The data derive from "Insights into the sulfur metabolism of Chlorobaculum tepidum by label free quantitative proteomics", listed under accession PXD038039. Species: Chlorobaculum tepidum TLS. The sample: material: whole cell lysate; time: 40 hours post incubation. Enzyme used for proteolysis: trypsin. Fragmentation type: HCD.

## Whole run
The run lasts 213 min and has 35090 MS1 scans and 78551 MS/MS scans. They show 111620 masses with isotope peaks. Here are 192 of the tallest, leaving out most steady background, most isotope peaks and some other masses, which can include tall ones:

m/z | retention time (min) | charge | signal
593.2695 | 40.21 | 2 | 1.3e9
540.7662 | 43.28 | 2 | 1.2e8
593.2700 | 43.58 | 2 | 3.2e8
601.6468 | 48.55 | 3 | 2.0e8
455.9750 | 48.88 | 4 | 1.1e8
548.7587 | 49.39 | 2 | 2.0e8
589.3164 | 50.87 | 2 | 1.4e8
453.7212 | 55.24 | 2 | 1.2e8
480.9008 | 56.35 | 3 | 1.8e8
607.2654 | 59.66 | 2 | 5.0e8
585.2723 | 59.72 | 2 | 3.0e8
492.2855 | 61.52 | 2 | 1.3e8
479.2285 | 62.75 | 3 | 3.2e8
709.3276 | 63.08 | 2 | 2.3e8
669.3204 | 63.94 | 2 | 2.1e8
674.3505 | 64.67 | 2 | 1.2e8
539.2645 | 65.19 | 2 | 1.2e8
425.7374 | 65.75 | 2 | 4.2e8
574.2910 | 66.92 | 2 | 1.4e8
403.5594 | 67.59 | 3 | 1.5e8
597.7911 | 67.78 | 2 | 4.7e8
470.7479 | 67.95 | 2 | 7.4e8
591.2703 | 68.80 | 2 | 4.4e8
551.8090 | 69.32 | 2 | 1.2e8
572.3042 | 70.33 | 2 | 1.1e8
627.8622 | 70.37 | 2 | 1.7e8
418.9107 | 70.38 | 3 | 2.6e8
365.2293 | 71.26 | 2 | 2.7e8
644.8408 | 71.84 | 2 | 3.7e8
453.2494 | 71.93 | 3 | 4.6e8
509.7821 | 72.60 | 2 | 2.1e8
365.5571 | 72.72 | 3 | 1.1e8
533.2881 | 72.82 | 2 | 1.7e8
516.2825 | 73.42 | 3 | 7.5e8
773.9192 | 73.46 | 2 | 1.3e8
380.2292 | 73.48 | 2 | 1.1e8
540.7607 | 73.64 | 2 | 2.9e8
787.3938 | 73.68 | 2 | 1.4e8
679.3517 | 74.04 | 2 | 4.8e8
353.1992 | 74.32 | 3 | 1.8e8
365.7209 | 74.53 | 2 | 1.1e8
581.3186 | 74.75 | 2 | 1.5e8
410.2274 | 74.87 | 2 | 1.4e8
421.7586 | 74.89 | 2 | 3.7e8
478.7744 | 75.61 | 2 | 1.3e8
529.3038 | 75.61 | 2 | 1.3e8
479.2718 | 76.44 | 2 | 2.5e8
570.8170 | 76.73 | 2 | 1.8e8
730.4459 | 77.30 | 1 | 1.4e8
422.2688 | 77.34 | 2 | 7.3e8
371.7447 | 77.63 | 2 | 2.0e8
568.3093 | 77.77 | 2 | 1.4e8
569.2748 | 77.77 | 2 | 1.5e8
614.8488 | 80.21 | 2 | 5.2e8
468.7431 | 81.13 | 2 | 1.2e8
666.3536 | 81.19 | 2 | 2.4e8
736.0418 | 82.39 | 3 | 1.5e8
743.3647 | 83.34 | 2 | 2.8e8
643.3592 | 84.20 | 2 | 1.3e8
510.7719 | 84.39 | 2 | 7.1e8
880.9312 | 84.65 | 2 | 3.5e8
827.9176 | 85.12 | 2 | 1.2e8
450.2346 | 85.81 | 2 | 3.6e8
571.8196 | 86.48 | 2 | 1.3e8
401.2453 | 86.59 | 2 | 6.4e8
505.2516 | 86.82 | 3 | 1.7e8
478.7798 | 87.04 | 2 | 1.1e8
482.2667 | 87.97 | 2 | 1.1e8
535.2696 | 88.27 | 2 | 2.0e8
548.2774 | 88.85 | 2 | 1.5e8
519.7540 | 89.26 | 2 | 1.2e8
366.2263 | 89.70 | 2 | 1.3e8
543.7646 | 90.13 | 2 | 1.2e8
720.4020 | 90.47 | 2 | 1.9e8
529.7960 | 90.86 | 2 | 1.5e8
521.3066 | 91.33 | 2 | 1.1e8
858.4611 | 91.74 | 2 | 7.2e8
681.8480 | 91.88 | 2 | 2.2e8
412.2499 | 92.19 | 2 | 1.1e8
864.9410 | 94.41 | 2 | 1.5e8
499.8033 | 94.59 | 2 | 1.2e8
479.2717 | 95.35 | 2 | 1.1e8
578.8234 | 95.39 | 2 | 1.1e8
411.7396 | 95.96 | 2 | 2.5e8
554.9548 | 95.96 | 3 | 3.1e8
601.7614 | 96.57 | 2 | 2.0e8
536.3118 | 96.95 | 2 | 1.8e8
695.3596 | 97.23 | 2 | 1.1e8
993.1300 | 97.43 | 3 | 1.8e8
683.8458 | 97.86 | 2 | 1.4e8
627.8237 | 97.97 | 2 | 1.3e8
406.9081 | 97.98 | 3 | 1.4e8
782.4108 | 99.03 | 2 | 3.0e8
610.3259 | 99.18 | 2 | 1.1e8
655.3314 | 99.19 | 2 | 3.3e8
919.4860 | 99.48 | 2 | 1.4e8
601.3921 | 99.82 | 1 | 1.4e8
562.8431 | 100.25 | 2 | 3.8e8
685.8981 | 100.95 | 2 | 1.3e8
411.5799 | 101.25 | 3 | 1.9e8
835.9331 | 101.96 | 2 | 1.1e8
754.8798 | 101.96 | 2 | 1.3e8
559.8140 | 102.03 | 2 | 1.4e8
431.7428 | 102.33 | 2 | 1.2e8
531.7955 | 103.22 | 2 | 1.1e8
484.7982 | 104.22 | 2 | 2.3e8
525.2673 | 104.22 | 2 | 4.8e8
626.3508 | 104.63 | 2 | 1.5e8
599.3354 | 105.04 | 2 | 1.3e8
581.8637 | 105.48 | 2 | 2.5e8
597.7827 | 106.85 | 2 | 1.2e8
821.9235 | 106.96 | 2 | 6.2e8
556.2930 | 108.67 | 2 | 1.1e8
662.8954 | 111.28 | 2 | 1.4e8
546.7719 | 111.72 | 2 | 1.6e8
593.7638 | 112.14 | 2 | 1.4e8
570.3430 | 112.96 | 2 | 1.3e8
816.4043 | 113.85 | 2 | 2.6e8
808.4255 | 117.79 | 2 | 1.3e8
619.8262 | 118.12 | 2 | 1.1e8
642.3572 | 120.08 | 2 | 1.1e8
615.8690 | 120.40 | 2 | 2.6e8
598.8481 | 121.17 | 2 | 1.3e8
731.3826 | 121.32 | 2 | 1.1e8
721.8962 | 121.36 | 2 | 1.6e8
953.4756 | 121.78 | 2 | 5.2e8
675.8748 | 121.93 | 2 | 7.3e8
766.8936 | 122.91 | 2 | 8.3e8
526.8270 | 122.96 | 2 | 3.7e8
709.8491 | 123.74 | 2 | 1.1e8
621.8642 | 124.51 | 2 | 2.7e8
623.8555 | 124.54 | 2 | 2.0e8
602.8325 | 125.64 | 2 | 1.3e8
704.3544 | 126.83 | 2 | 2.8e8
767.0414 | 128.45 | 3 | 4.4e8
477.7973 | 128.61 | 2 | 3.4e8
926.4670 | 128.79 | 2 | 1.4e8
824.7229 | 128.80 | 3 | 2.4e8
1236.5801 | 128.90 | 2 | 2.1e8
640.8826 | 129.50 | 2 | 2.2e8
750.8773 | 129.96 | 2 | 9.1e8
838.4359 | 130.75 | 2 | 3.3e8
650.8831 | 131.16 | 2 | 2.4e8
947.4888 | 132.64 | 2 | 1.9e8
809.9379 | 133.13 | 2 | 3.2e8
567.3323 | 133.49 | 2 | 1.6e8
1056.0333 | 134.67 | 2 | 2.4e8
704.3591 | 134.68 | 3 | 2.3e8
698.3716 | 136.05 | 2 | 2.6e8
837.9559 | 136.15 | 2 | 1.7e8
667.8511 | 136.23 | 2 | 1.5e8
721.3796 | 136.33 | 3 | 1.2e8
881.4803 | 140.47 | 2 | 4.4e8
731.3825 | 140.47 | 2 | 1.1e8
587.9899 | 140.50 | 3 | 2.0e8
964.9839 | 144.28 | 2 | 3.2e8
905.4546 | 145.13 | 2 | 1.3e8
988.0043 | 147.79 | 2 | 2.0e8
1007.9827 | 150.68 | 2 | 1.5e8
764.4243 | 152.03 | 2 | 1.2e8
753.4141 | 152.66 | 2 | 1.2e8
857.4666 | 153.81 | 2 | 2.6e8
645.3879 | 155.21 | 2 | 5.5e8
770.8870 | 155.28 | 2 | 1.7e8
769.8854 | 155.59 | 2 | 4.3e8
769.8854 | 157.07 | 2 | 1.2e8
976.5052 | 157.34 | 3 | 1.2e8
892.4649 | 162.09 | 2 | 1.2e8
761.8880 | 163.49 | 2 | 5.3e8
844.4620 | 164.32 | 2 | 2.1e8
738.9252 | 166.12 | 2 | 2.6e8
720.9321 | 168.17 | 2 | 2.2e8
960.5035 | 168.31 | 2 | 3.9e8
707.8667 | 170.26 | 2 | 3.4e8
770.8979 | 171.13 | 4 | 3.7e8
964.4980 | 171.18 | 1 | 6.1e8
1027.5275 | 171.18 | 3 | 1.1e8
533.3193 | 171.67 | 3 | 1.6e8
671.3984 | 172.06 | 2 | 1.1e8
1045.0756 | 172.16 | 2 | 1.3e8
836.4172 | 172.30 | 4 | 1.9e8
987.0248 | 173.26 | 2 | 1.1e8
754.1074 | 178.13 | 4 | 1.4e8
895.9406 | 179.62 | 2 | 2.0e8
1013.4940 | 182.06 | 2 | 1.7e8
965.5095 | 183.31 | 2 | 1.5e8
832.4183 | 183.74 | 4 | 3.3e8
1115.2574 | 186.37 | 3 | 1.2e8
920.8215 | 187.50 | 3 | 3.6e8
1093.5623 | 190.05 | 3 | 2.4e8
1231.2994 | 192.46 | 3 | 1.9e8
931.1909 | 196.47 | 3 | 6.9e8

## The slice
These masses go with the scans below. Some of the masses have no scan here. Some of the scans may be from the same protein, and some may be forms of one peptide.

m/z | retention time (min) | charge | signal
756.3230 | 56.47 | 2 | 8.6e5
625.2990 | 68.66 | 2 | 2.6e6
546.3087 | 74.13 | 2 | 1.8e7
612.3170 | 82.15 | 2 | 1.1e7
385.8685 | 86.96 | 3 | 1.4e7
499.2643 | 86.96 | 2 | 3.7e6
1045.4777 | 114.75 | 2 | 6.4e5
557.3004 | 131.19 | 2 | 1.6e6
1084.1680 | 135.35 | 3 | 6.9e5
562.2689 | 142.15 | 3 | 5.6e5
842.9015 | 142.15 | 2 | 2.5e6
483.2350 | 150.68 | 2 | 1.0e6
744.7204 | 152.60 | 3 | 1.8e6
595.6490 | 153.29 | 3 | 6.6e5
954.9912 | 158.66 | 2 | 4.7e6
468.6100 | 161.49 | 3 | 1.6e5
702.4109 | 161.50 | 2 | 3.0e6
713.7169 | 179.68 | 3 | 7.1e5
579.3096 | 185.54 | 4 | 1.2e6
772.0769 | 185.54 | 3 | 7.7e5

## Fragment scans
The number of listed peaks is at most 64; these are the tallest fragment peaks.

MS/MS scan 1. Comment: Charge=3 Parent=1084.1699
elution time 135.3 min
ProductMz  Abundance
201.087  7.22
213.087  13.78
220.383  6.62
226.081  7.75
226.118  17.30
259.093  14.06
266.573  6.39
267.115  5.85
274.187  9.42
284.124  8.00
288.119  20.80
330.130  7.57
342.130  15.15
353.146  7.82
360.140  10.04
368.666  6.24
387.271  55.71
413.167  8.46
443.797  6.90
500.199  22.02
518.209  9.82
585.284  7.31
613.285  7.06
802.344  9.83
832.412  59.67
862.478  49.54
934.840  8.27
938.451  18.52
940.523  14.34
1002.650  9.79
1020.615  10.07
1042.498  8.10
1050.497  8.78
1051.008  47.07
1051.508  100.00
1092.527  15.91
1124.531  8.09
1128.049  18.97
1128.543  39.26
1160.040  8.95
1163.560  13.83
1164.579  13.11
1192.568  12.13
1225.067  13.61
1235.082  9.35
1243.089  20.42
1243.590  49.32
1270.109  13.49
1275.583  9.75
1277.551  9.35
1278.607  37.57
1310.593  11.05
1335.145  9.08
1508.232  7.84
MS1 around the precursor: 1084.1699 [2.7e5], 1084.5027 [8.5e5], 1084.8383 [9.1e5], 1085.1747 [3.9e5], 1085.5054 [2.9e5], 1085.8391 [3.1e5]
Fragment assignments: 274.187 y2+; 387.271 y3+; 862.478 y8+; 1163.560 y11+; 832.412 y15++; 938.451 y17++; 1051.008 y19++; 1124.531 y20++; 1160.040 y21++; 288.119 b3+; 518.209 b5+; 1042.498 y19-NH3++; 1092.527 y20-CH4SO++; 1128.049 y21-CH4SO++; 500.199 b5-H2O+; 613.285 b6-H2O+; 284.124 int(PDA); 330.130 int(AEE); 342.130 int(EET-H2O); 360.140 int(EET); 1051.508 y19++ M+1; 1128.543 y21-CH4SO++ M+1
Leading candidate: SAEETIATEAM(+15.99)PQPDASWRGEDAAAFDLVR
Posterior probability: 90%
Source protein: Valine--tRNA ligase (valS, Q8KC74)

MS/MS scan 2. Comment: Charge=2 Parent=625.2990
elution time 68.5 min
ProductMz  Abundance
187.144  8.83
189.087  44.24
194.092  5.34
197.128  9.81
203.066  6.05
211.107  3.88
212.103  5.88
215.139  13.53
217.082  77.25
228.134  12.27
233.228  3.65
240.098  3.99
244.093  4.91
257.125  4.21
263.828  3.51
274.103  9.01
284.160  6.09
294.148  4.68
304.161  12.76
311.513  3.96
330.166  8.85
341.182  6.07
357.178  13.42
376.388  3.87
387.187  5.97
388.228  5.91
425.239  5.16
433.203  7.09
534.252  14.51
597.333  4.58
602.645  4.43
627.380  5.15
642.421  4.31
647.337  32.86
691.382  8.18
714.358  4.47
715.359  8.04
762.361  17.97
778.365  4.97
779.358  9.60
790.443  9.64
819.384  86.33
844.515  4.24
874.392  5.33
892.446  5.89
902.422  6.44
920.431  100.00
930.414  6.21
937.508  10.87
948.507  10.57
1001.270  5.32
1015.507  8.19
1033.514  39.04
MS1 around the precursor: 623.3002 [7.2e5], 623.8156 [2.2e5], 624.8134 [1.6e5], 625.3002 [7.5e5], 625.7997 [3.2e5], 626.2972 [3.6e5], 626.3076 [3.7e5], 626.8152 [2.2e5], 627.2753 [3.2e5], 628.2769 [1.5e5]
Fragment assignments: 304.161 y2+; 433.203 y3+; 534.252 y4+; 647.337 y5+; 762.361 y6+; 819.384 y7+; 920.431 y8+; 1033.514 y9+; 217.082 b2+; 330.166 b3+; 902.422 y8-H2O+; 1015.507 y9-H2O+; 189.087 a2+; 187.144 int(LT-CO); 197.128 int(LT-H2O); 215.139 int(LT); 274.103 int(TGD); 387.187 int(LTGD)
Leading candidate: SELTGDITEER
Posterior probability: 99%
Source protein: Valine--tRNA ligase (valS, Q8KC74)

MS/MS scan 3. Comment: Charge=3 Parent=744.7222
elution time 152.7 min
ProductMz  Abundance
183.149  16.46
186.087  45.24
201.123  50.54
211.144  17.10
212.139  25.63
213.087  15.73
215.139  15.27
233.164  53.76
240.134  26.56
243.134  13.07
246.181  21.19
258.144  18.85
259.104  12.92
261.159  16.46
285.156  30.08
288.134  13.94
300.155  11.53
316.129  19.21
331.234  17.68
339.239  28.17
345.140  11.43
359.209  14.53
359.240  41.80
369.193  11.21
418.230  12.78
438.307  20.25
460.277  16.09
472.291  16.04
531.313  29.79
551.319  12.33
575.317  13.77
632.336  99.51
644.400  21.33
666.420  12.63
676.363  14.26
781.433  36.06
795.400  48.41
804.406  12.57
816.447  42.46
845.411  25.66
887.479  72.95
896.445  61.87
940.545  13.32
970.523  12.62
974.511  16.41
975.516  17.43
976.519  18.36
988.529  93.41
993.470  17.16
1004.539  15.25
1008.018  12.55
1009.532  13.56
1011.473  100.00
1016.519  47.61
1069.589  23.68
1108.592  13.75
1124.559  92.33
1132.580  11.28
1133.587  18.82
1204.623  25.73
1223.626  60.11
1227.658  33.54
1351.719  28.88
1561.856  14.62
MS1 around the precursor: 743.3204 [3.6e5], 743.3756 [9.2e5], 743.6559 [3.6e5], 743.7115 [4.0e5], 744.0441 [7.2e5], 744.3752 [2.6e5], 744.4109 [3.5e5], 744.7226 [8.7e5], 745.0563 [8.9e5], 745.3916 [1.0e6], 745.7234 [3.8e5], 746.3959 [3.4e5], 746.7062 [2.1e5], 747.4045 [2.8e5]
Fragment assignments: 359.240 y3+; 575.317 y5+; 632.336 y6+; 795.400 y7+; 896.445 y8+; 1011.473 y9+; 1124.559 y10+; 1223.626 y11+; 1351.719 y12+; 676.363 y12++; 1561.856 y14+; 781.433 y14++; 887.479 y16++; 1016.519 y19++; 201.123 b2+; 258.144 b3+; 1009.532 b10+; 1108.592 b11+; 993.470 y9-H2O+; 240.134 b3-H2O+; 183.149 int(PL-CO); 211.144 int(PL); 213.087 int(PD); 259.104 int(GNS); 300.155 int(DAL); 339.239 int(PLK); 345.140 int(GTDA); 438.307 int(PLKV); 551.319 int(PDPLK); 666.420 int(PLKVID)
Leading candidate: SLGNSPDPLKVIDTYGTDALR
Posterior probability: 99%
Source protein: Valine--tRNA ligase (valS, Q8KC74)
Probably co-isolated: ANVAEVM(+15.99)NIIGDVK, charge 2, m/z 744.89; its peaks: 186.087 b2+; 246.181 y2+; 285.156 b3+; 418.230 y4+; 531.313 y5+; 644.400 y6+; 1004.539 y9+; 1133.587 y10+; 1204.623 y11+

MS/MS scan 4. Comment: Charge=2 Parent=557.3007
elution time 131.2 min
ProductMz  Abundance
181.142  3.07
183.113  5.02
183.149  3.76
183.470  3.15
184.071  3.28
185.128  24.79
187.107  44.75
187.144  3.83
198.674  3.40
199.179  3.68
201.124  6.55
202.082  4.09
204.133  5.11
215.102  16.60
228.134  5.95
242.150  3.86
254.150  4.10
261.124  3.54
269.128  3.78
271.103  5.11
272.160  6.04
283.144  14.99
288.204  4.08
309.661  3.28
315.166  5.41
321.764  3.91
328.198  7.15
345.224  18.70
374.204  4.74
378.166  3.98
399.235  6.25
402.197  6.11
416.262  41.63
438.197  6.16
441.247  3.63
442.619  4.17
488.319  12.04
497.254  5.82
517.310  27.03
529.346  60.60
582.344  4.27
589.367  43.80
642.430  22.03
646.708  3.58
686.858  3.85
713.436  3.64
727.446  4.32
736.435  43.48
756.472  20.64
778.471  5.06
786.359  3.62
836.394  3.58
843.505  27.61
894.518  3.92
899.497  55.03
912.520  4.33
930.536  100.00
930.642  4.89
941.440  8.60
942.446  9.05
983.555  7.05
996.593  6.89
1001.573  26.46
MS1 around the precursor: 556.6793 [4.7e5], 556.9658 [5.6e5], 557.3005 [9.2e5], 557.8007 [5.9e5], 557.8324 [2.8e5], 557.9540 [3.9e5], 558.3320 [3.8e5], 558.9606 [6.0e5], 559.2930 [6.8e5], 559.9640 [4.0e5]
Fragment assignments: 288.204 y2+; 488.319 y4+; 589.367 y5+; 736.435 y6+; 899.497 y7+; 215.102 b2+; 378.166 b3+; 441.247 y7-H2O++; 187.107 a2+
Leading candidate: DVYFTSIIR
Posterior probability: 99%
Source protein: Valine--tRNA ligase (valS, Q8KC74)
Probably co-isolated: LM(+15.99)VHISEDPLTAVAR, charge 3, m/z 556.63; its peaks: 261.124 b2+; 345.224 y3+; 416.262 y4+; 497.254 b4+; 517.310 y5+; 727.446 y7+; 941.440 b8+

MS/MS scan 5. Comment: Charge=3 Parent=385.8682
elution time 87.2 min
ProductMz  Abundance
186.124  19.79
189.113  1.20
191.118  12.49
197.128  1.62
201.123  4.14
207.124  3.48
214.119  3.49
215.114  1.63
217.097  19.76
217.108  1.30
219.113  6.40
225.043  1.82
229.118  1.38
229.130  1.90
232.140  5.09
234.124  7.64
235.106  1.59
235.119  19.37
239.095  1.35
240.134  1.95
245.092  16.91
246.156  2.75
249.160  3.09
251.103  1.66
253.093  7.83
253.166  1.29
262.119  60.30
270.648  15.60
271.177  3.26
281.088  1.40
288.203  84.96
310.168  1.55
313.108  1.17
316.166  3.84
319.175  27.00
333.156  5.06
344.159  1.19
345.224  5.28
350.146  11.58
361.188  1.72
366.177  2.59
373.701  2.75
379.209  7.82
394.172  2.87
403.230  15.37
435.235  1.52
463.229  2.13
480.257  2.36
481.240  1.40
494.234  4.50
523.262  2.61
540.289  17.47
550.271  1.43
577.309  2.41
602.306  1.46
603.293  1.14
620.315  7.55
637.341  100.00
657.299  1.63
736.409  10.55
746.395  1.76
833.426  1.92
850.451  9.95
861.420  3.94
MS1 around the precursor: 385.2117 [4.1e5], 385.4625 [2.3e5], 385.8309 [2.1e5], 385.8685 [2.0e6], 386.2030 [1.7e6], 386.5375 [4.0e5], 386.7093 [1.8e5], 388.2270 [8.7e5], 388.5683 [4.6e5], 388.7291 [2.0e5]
Fragment assignments: 288.203 y2+; 403.230 y3+; 540.289 y4+; 270.648 y4++; 637.341 y5+; 319.175 y5++; 736.409 y6+; 850.451 y7+; 271.177 y2-NH3+; 523.262 y4-NH3+; 620.315 y5-NH3+; 310.168 y5-H2O++; 833.426 y7-NH3+; 186.124 int(NV-CO); 191.118 int(AF-CO); 197.128 int(VP); 201.123 int(DL-CO); 207.124 int(PH-CO); 214.119 int(NV); 219.113 int(AF); 229.118 int(DL); 234.124 int(FN-CO); 235.119 int(PH); 253.093 int(HD); 262.119 int(FN); 333.156 int(AFN); 350.146 int(PHD); 361.188 int(FNV); 366.177 int(HDL); 463.229 int(PHDL)
Leading candidate: SAFNVPHDLR
Posterior probability: 99%
Source protein: Valine--tRNA ligase (valS, Q8KC74)

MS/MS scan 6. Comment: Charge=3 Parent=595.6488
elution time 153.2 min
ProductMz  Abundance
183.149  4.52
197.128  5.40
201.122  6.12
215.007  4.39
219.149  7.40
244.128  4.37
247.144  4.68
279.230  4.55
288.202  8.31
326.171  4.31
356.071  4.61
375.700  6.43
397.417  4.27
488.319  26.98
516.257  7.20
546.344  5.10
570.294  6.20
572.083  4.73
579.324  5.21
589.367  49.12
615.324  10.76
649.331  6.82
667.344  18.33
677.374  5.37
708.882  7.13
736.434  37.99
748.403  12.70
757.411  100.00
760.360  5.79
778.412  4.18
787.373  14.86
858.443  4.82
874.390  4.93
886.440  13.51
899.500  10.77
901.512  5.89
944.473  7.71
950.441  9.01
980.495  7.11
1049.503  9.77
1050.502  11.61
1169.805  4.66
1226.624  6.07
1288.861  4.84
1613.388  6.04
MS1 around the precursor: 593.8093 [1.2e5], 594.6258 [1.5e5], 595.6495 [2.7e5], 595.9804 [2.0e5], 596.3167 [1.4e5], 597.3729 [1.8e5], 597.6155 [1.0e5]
Relative to scan 4, this peptide measures about 671.34 Da heavier. Shared peaks include that scan's y2+, y4+, y5+, y6+ and y7+. Shifted by that mass: that scan's b2+ to 886.440 (b8+ here), b3+ to 1049.503 (b9+ here).
Fragment assignments: 288.202 y2+; 488.319 y4+; 589.367 y5+; 736.434 y6+; 899.500 y7+; 708.882 y11++; 757.411 y12++; 787.373 b7+; 886.440 b8+; 1049.503 b9+; 748.403 y12-H2O++; 244.128 a3+; 858.443 a8+; 197.128 int(VP); 201.122 int(SI); 516.257 int(PFRD); 615.324 int(PFRDV); 1050.502 b9+ M+1
Leading candidate: GDVPFRDVYFTSIIR
Posterior probability: 99%
Source protein: Valine--tRNA ligase (valS, Q8KC74)

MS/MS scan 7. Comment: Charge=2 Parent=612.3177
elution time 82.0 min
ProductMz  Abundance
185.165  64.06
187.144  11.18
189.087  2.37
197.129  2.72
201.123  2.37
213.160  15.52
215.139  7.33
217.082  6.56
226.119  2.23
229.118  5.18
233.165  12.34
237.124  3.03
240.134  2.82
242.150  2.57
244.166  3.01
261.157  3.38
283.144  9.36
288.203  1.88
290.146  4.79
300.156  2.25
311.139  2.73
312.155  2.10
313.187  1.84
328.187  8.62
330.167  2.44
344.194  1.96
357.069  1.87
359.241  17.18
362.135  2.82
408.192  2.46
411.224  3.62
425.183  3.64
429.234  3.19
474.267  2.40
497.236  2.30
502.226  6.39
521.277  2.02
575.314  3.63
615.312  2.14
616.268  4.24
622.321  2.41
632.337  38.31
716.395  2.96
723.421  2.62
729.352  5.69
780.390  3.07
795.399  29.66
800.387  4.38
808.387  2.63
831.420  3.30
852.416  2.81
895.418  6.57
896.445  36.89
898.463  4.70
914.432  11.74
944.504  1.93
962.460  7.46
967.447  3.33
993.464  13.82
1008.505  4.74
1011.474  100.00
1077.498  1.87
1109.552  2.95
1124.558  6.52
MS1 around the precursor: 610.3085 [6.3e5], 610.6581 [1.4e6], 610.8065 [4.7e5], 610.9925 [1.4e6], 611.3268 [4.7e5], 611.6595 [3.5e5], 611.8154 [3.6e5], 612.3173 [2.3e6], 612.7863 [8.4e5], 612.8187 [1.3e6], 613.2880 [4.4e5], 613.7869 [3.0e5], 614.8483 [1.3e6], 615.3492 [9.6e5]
Against scan 3, the neutral mass is about 1008.52 Da lighter. Shared peaks include that scan's y3+, y5+, y6+, y7+, y8+, y9+ and y10+.
Fragment assignments: 288.203 y2+; 359.241 y3+; 474.267 y4+; 575.314 y5+; 632.337 y6+; 795.399 y7+; 896.445 y8+; 1011.474 y9+; 1124.558 y10+; 213.160 b2+; 328.187 b3+; 429.234 b4+; 615.312 y6-NH3+; 993.464 y9-H2O+; 497.236 y9-H2O++; 411.224 b4-H2O+; 185.165 a2+; 189.087 int(DT-CO); 201.123 int(ID-CO); 217.082 int(DT); 229.118 int(ID); 300.156 int(DAL); 312.155 int(IDT-H2O); 330.167 int(IDT)
Leading candidate: VIDTYGTDALR
Posterior probability: 99%
Source protein: Valine--tRNA ligase (valS, Q8KC74)
Probably co-isolated: ITIDSATLM(+15.99)NK, charge 2, m/z 611.82; its peaks: 215.139 b2+; 261.157 y2+; 408.192 y3+; 521.277 y4+; 622.321 y5+; 780.390 y7+; 895.418 y8+; 1008.505 y9+; 1109.552 y10+

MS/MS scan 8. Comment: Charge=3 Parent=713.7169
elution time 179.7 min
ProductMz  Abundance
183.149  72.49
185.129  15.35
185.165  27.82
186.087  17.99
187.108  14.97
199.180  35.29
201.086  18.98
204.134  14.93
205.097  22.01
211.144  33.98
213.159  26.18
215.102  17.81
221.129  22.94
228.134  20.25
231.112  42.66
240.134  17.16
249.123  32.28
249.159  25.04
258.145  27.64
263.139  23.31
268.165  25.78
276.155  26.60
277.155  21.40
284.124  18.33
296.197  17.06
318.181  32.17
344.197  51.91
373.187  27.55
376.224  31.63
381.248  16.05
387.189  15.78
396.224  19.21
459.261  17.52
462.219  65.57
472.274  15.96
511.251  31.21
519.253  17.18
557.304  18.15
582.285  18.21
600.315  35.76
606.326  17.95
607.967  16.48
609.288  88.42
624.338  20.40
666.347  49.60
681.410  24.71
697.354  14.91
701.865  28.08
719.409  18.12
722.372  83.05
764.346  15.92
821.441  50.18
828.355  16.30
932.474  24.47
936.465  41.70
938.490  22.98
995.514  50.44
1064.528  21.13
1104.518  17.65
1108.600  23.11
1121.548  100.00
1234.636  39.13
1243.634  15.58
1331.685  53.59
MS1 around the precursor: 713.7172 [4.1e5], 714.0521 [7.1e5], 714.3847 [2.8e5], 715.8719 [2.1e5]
Fragment assignments: 276.155 y2+; 462.219 y4+; 609.288 y5+; 722.372 y6+; 821.441 y7+; 936.465 y8+; 1064.528 y9+; 1121.548 y10+; 1234.636 y11+; 1331.685 y12+; 666.347 y12++; 701.865 y13++; 249.123 b2+; 624.338 b5+; 258.145 y2-H2O+; 387.189 y3-H2O+; 1104.518 y10-NH3+; 231.112 b2-H2O+; 344.197 b3-H2O+; 606.326 b5-H2O+; 719.409 b6-H2O+; 221.129 a2+; 183.149 int(PL-CO); 185.129 int(IA); 185.165 int(IV-CO); 186.087 int(GQ); 187.108 int(DV-CO); 205.097 int(FG); 211.144 int(PL); 213.159 int(IV); 215.102 int(DV); 249.159 int(YI-CO); 263.139 int(VY); 268.165 int(PLG); 277.155 int(YI); 318.181 int(LFG); 376.224 int(IVY); 396.224 int(PLGQ); 511.251 int(PLGQD)
Leading candidate: FTIVYIAPLGQDVLFGEEK
Posterior probability: 99%
Source protein: Valine--tRNA ligase (valS, Q8KC74)

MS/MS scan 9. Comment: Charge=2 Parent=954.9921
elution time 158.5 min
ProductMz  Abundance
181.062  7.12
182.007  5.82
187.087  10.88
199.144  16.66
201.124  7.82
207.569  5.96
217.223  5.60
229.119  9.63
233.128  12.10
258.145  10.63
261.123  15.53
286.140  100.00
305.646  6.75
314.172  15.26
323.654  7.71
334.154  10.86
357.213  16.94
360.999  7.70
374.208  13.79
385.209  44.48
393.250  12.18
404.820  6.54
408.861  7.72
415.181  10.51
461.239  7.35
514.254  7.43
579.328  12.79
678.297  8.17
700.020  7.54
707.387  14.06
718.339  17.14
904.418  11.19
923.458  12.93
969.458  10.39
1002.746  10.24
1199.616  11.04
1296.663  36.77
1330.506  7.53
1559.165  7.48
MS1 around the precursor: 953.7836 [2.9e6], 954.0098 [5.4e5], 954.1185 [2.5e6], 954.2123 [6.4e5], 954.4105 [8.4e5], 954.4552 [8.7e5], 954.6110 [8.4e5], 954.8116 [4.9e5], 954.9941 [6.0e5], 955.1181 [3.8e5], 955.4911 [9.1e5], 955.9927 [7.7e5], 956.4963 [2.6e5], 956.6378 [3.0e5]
Fragment assignments: 393.250 y3+; 579.328 y4+; 707.387 y5+; 923.458 y7+; 1199.616 y9+; 1296.663 y10+; 286.140 b3+; 385.209 b4+; 258.145 a3+; 357.213 a4+; 199.144 int(VV); 201.124 int(LS); 229.119 int(VE); 233.128 int(PY-CO); 261.123 int(PY); 314.172 int(DVV); 334.154 int(WF); 374.208 int(PYL); 461.239 int(PYLS); 718.339 int(PYLSEQ)
Leading candidate: ADVVVEPYLSEQWFVK
Posterior probability: 99%
Source protein: Valine--tRNA ligase (valS, Q8KC74)

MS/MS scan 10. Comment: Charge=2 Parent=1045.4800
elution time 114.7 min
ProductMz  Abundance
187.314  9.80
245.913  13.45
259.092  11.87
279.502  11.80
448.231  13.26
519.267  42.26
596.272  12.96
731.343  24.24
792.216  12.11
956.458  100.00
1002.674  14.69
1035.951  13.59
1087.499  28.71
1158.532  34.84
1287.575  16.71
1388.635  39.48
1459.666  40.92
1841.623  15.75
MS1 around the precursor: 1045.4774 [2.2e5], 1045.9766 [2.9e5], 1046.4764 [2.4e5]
Fragment assignments: 448.231 y3+; 519.267 y4+; 731.343 y6+; 956.458 y8+; 1087.499 y9+; 1158.532 y10+; 1287.575 y11+; 1388.635 y12+; 1459.666 y13+; 259.092 int(EE)
Leading candidate: SAEETIATEAMPQPDASWR
Posterior probability: 99%
Source protein: Valine--tRNA ligase (valS, Q8KC74)

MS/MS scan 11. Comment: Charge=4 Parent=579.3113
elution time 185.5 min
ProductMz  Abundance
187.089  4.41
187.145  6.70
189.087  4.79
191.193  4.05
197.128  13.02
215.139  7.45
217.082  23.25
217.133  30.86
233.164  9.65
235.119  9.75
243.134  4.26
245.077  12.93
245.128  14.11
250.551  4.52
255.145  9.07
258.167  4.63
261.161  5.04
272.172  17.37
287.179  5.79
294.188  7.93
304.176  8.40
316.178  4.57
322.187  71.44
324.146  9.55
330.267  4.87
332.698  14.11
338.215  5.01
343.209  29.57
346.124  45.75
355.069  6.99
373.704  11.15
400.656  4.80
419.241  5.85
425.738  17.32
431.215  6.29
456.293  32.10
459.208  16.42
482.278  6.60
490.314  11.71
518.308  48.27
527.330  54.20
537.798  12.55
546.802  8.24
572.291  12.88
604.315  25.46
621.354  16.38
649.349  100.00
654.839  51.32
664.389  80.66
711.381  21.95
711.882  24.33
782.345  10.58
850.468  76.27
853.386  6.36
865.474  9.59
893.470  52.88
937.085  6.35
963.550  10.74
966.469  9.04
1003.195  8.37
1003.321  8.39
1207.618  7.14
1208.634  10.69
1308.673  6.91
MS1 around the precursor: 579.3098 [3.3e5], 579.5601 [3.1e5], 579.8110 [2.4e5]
Fragment assignments: 272.172 y2+; 343.209 y3+; 456.293 y4+; 527.330 y5+; 664.389 y6+; 332.698 y6++; 850.468 y7+; 425.738 y7++; 963.550 y8+; 482.278 y8++; 546.802 y9++; 1207.618 y10+; 604.315 y10++; 1308.673 y11+; 654.839 y11++; 711.381 y12++; 322.187 b3+; 419.241 b4+; 518.308 b5+; 649.349 b6+; 373.704 b7++; 893.470 b8+; 255.145 y2-NH3+; 537.798 y9-H2O++; 304.176 b3-H2O+; 490.314 a5+; 621.354 a6+; 865.474 a8+; 187.145 int(IT-CO); 189.087 int(TD-CO); 197.128 int(PV); 215.139 int(IT); 217.082 int(TD); 217.133 int(PF-CO); 233.164 int(FI-CO); 235.119 int(HP); 243.134 int(EI); 245.077 int(DE); 245.128 int(PF); 261.161 int(FI); 324.146 int(WH); 346.124 int(TDE); 459.208 int(ITDE); 572.291 int(PVMPF); 711.882 y12++ M+1
Leading candidate: ALHPVMPFITDEIWHAIAPR
Posterior probability: 99%
Source protein: Valine--tRNA ligase (valS, Q8KC74)

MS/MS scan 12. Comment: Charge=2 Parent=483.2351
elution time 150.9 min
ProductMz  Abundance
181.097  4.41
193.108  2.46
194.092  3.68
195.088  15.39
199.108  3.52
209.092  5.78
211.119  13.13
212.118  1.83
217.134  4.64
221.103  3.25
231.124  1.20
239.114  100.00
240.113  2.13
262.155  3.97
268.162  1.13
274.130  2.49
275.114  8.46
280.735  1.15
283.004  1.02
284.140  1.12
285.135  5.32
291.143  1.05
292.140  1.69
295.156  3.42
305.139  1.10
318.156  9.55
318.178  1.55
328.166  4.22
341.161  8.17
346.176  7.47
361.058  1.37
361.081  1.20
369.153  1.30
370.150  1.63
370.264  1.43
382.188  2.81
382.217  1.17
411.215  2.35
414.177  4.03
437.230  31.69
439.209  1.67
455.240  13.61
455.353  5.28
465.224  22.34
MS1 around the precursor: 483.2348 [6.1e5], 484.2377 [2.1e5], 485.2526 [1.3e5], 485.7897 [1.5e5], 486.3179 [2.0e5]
Fragment assignments: nothing assigned
Leading candidate: unknown

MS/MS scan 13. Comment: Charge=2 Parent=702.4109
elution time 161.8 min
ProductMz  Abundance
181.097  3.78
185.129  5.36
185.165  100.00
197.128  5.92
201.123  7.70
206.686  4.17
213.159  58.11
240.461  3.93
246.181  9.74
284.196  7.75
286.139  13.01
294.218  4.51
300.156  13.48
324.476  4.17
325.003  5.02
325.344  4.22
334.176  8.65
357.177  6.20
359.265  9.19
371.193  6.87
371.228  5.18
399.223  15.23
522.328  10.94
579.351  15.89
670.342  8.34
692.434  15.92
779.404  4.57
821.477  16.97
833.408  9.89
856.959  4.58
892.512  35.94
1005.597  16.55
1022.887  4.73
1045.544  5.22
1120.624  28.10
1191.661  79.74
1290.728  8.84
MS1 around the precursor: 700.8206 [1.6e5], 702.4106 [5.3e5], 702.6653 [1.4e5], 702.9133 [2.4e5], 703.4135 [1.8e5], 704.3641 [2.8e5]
Fragment assignments: 246.181 y2+; 359.265 y3+; 522.328 y4+; 579.351 y5+; 692.434 y6+; 821.477 y7+; 892.512 y8+; 1005.597 y9+; 1120.624 y10+; 1191.661 y11+; 1290.728 y12+; 213.159 b2+; 284.196 b3+; 399.223 b4+; 185.165 a2+; 371.228 a4+; 185.129 int(LA); 286.139 int(VAD); 300.156 int(ADL); 334.176 int(LGY); 371.193 int(ADLA)
Leading candidate: IVADLAELGYLVK
Posterior probability: 99%
Source protein: Valine--tRNA ligase (valS, Q8KC74)

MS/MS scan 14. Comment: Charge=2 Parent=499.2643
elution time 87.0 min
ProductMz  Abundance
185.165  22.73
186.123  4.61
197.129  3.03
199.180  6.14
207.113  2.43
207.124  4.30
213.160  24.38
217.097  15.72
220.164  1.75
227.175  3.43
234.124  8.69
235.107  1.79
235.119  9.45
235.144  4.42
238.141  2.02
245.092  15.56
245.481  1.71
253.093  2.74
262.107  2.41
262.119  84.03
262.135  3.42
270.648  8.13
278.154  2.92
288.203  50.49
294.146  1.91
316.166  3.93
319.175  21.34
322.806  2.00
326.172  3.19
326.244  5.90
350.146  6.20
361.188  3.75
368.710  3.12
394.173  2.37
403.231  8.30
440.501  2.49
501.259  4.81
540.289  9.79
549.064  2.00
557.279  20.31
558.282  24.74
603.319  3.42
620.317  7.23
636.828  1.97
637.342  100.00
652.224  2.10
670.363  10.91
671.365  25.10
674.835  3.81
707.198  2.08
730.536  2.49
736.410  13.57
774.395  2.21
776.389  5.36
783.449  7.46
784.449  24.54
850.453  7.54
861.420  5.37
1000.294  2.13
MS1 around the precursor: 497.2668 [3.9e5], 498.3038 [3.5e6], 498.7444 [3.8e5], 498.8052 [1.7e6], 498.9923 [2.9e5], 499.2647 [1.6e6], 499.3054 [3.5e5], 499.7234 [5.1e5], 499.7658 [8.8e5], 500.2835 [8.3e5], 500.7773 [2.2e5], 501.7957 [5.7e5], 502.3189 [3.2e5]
Relative to scan 5, this peptide measures about 158.07 Da lighter. The two peak together, so the shorter may have broken off the longer in the ion source. Shared peaks include that scan's y2+, y3+, y4+, y4++, y5+, y5++, y6+ and y7+.
Fragment assignments: 288.203 y2+; 403.231 y3+; 540.289 y4+; 270.648 y4++; 637.342 y5+; 319.175 y5++; 736.410 y6+; 368.710 y6++; 850.453 y7+; 262.119 b2+; 361.188 b3+; 262.135 y4-NH3++; 620.317 y5-NH3+; 245.092 b2-NH3+; 234.124 a2+; 197.129 int(VP); 207.124 int(PH-CO); 235.119 int(PH); 253.093 int(HD); 350.146 int(PHD)
Leading candidate: FNVPHDLR
Posterior probability: 99%
Source protein: Valine--tRNA ligase (valS, Q8KC74)

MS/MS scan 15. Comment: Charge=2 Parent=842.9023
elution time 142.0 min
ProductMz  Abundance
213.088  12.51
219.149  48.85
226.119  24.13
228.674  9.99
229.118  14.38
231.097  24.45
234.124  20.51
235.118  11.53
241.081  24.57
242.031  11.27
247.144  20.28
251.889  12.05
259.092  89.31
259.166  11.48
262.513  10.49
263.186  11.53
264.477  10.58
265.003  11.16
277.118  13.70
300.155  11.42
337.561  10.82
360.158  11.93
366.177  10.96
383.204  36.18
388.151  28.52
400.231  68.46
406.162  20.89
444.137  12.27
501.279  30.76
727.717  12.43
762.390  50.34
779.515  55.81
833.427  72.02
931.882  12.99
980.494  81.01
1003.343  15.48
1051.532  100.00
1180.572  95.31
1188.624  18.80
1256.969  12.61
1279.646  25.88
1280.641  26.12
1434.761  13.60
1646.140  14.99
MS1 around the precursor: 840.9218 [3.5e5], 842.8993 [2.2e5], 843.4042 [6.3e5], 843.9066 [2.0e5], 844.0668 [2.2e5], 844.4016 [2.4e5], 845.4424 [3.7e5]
Fragment assignments: 400.231 y3+; 501.279 y4+; 762.390 y6+; 833.427 y7+; 980.494 y8+; 1051.532 y9+; 1180.572 y10+; 1279.646 y11+; 259.092 b2+; 406.162 b3+; 383.204 y3-NH3+; 241.081 b2-H2O+; 388.151 b3-H2O+; 231.097 a2+; 219.149 int(FV-CO); 226.119 int(PQ); 229.118 int(VE); 247.144 int(FV); 277.118 int(EF); 300.155 int(VEA); 1280.641 y11+ M+1
Leading candidate: EEFVEAFANFTPQR
Posterior probability: 99%
Source protein: Valine--tRNA ligase (valS, Q8KC74)

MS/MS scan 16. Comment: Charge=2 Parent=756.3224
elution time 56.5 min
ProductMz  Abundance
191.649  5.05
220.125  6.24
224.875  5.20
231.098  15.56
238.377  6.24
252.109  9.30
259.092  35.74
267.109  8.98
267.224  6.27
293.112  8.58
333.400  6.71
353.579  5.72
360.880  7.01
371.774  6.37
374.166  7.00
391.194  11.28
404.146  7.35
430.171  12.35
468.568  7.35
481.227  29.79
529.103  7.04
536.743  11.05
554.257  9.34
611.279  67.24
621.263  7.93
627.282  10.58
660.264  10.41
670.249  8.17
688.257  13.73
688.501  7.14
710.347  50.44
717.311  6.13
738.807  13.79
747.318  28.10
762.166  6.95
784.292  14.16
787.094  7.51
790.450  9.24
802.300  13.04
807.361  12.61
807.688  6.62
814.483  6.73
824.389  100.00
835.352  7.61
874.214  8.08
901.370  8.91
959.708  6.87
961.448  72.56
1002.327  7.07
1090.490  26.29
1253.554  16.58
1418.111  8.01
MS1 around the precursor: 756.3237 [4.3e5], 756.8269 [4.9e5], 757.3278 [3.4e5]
Fragment assignments: 391.194 y3+; 554.257 y4+; 611.279 y5+; 710.347 y6+; 824.389 y7+; 961.448 y8+; 481.227 y8++; 1090.490 y9+; 1253.554 y10+; 627.282 y10++; 259.092 b2+; 688.257 b5+; 802.300 b6+; 901.370 b7+; 374.166 y3-NH3+; 807.361 y7-NH3+; 536.743 y9-H2O++; 404.146 b3-H2O+; 670.249 b5-H2O+; 784.292 b6-H2O+; 660.264 b11-H2O++; 231.098 a2+; 747.318 precursor-H2O++; 252.109 int(HN); 267.109 int(EH); 293.112 int(EY); 430.171 int(YEH)
Leading candidate: EEYEHNVGYSER
Posterior probability: 99%
Source protein: Valine--tRNA ligase (valS, Q8KC74)

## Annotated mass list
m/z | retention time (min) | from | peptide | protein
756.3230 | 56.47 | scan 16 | EEYEHNVGYSER | valS
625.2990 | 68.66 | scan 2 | SELTGDITEER | valS
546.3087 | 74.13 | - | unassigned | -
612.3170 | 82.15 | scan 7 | VIDTYGTDALR | valS
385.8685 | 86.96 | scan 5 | SAFNVPHDLR | valS
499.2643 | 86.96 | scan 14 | FNVPHDLR | valS
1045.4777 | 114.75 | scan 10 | SAEETIATEAMPQPDASWR | valS
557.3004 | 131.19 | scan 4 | DVYFTSIIR | valS
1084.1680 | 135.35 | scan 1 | SAEETIATEAM(+15.99)PQPDASWRGEDAAAFDLVR | valS
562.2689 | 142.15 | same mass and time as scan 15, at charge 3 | EEFVEAFANFTPQR | valS
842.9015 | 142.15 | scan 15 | EEFVEAFANFTPQR | valS
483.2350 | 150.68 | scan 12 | unassigned | -
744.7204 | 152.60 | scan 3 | SLGNSPDPLKVIDTYGTDALR | valS
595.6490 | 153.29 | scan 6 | GDVPFRDVYFTSIIR | valS
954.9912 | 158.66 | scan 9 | ADVVVEPYLSEQWFVK | valS
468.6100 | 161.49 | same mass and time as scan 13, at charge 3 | IVADLAELGYLVK | valS
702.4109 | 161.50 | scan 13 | IVADLAELGYLVK | valS
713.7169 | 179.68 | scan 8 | FTIVYIAPLGQDVLFGEEK | valS
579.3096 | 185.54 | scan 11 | ALHPVMPFITDEIWHAIAPR | valS
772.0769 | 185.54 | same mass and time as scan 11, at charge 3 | ALHPVMPFITDEIWHAIAPR | valS

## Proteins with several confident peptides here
- Scans 1, 2, 3, 4, 5, 6, 7, 8, 9, 10, 11, 13, 14, 15 and 16: 15 peptides of Valine--tRNA ligase (valS, Q8KC74). These scans cover residues 332-344, 346-373, 516-530, 540-579, 609-622, 677-687, 705-754 and 765-774 of its 901 residues.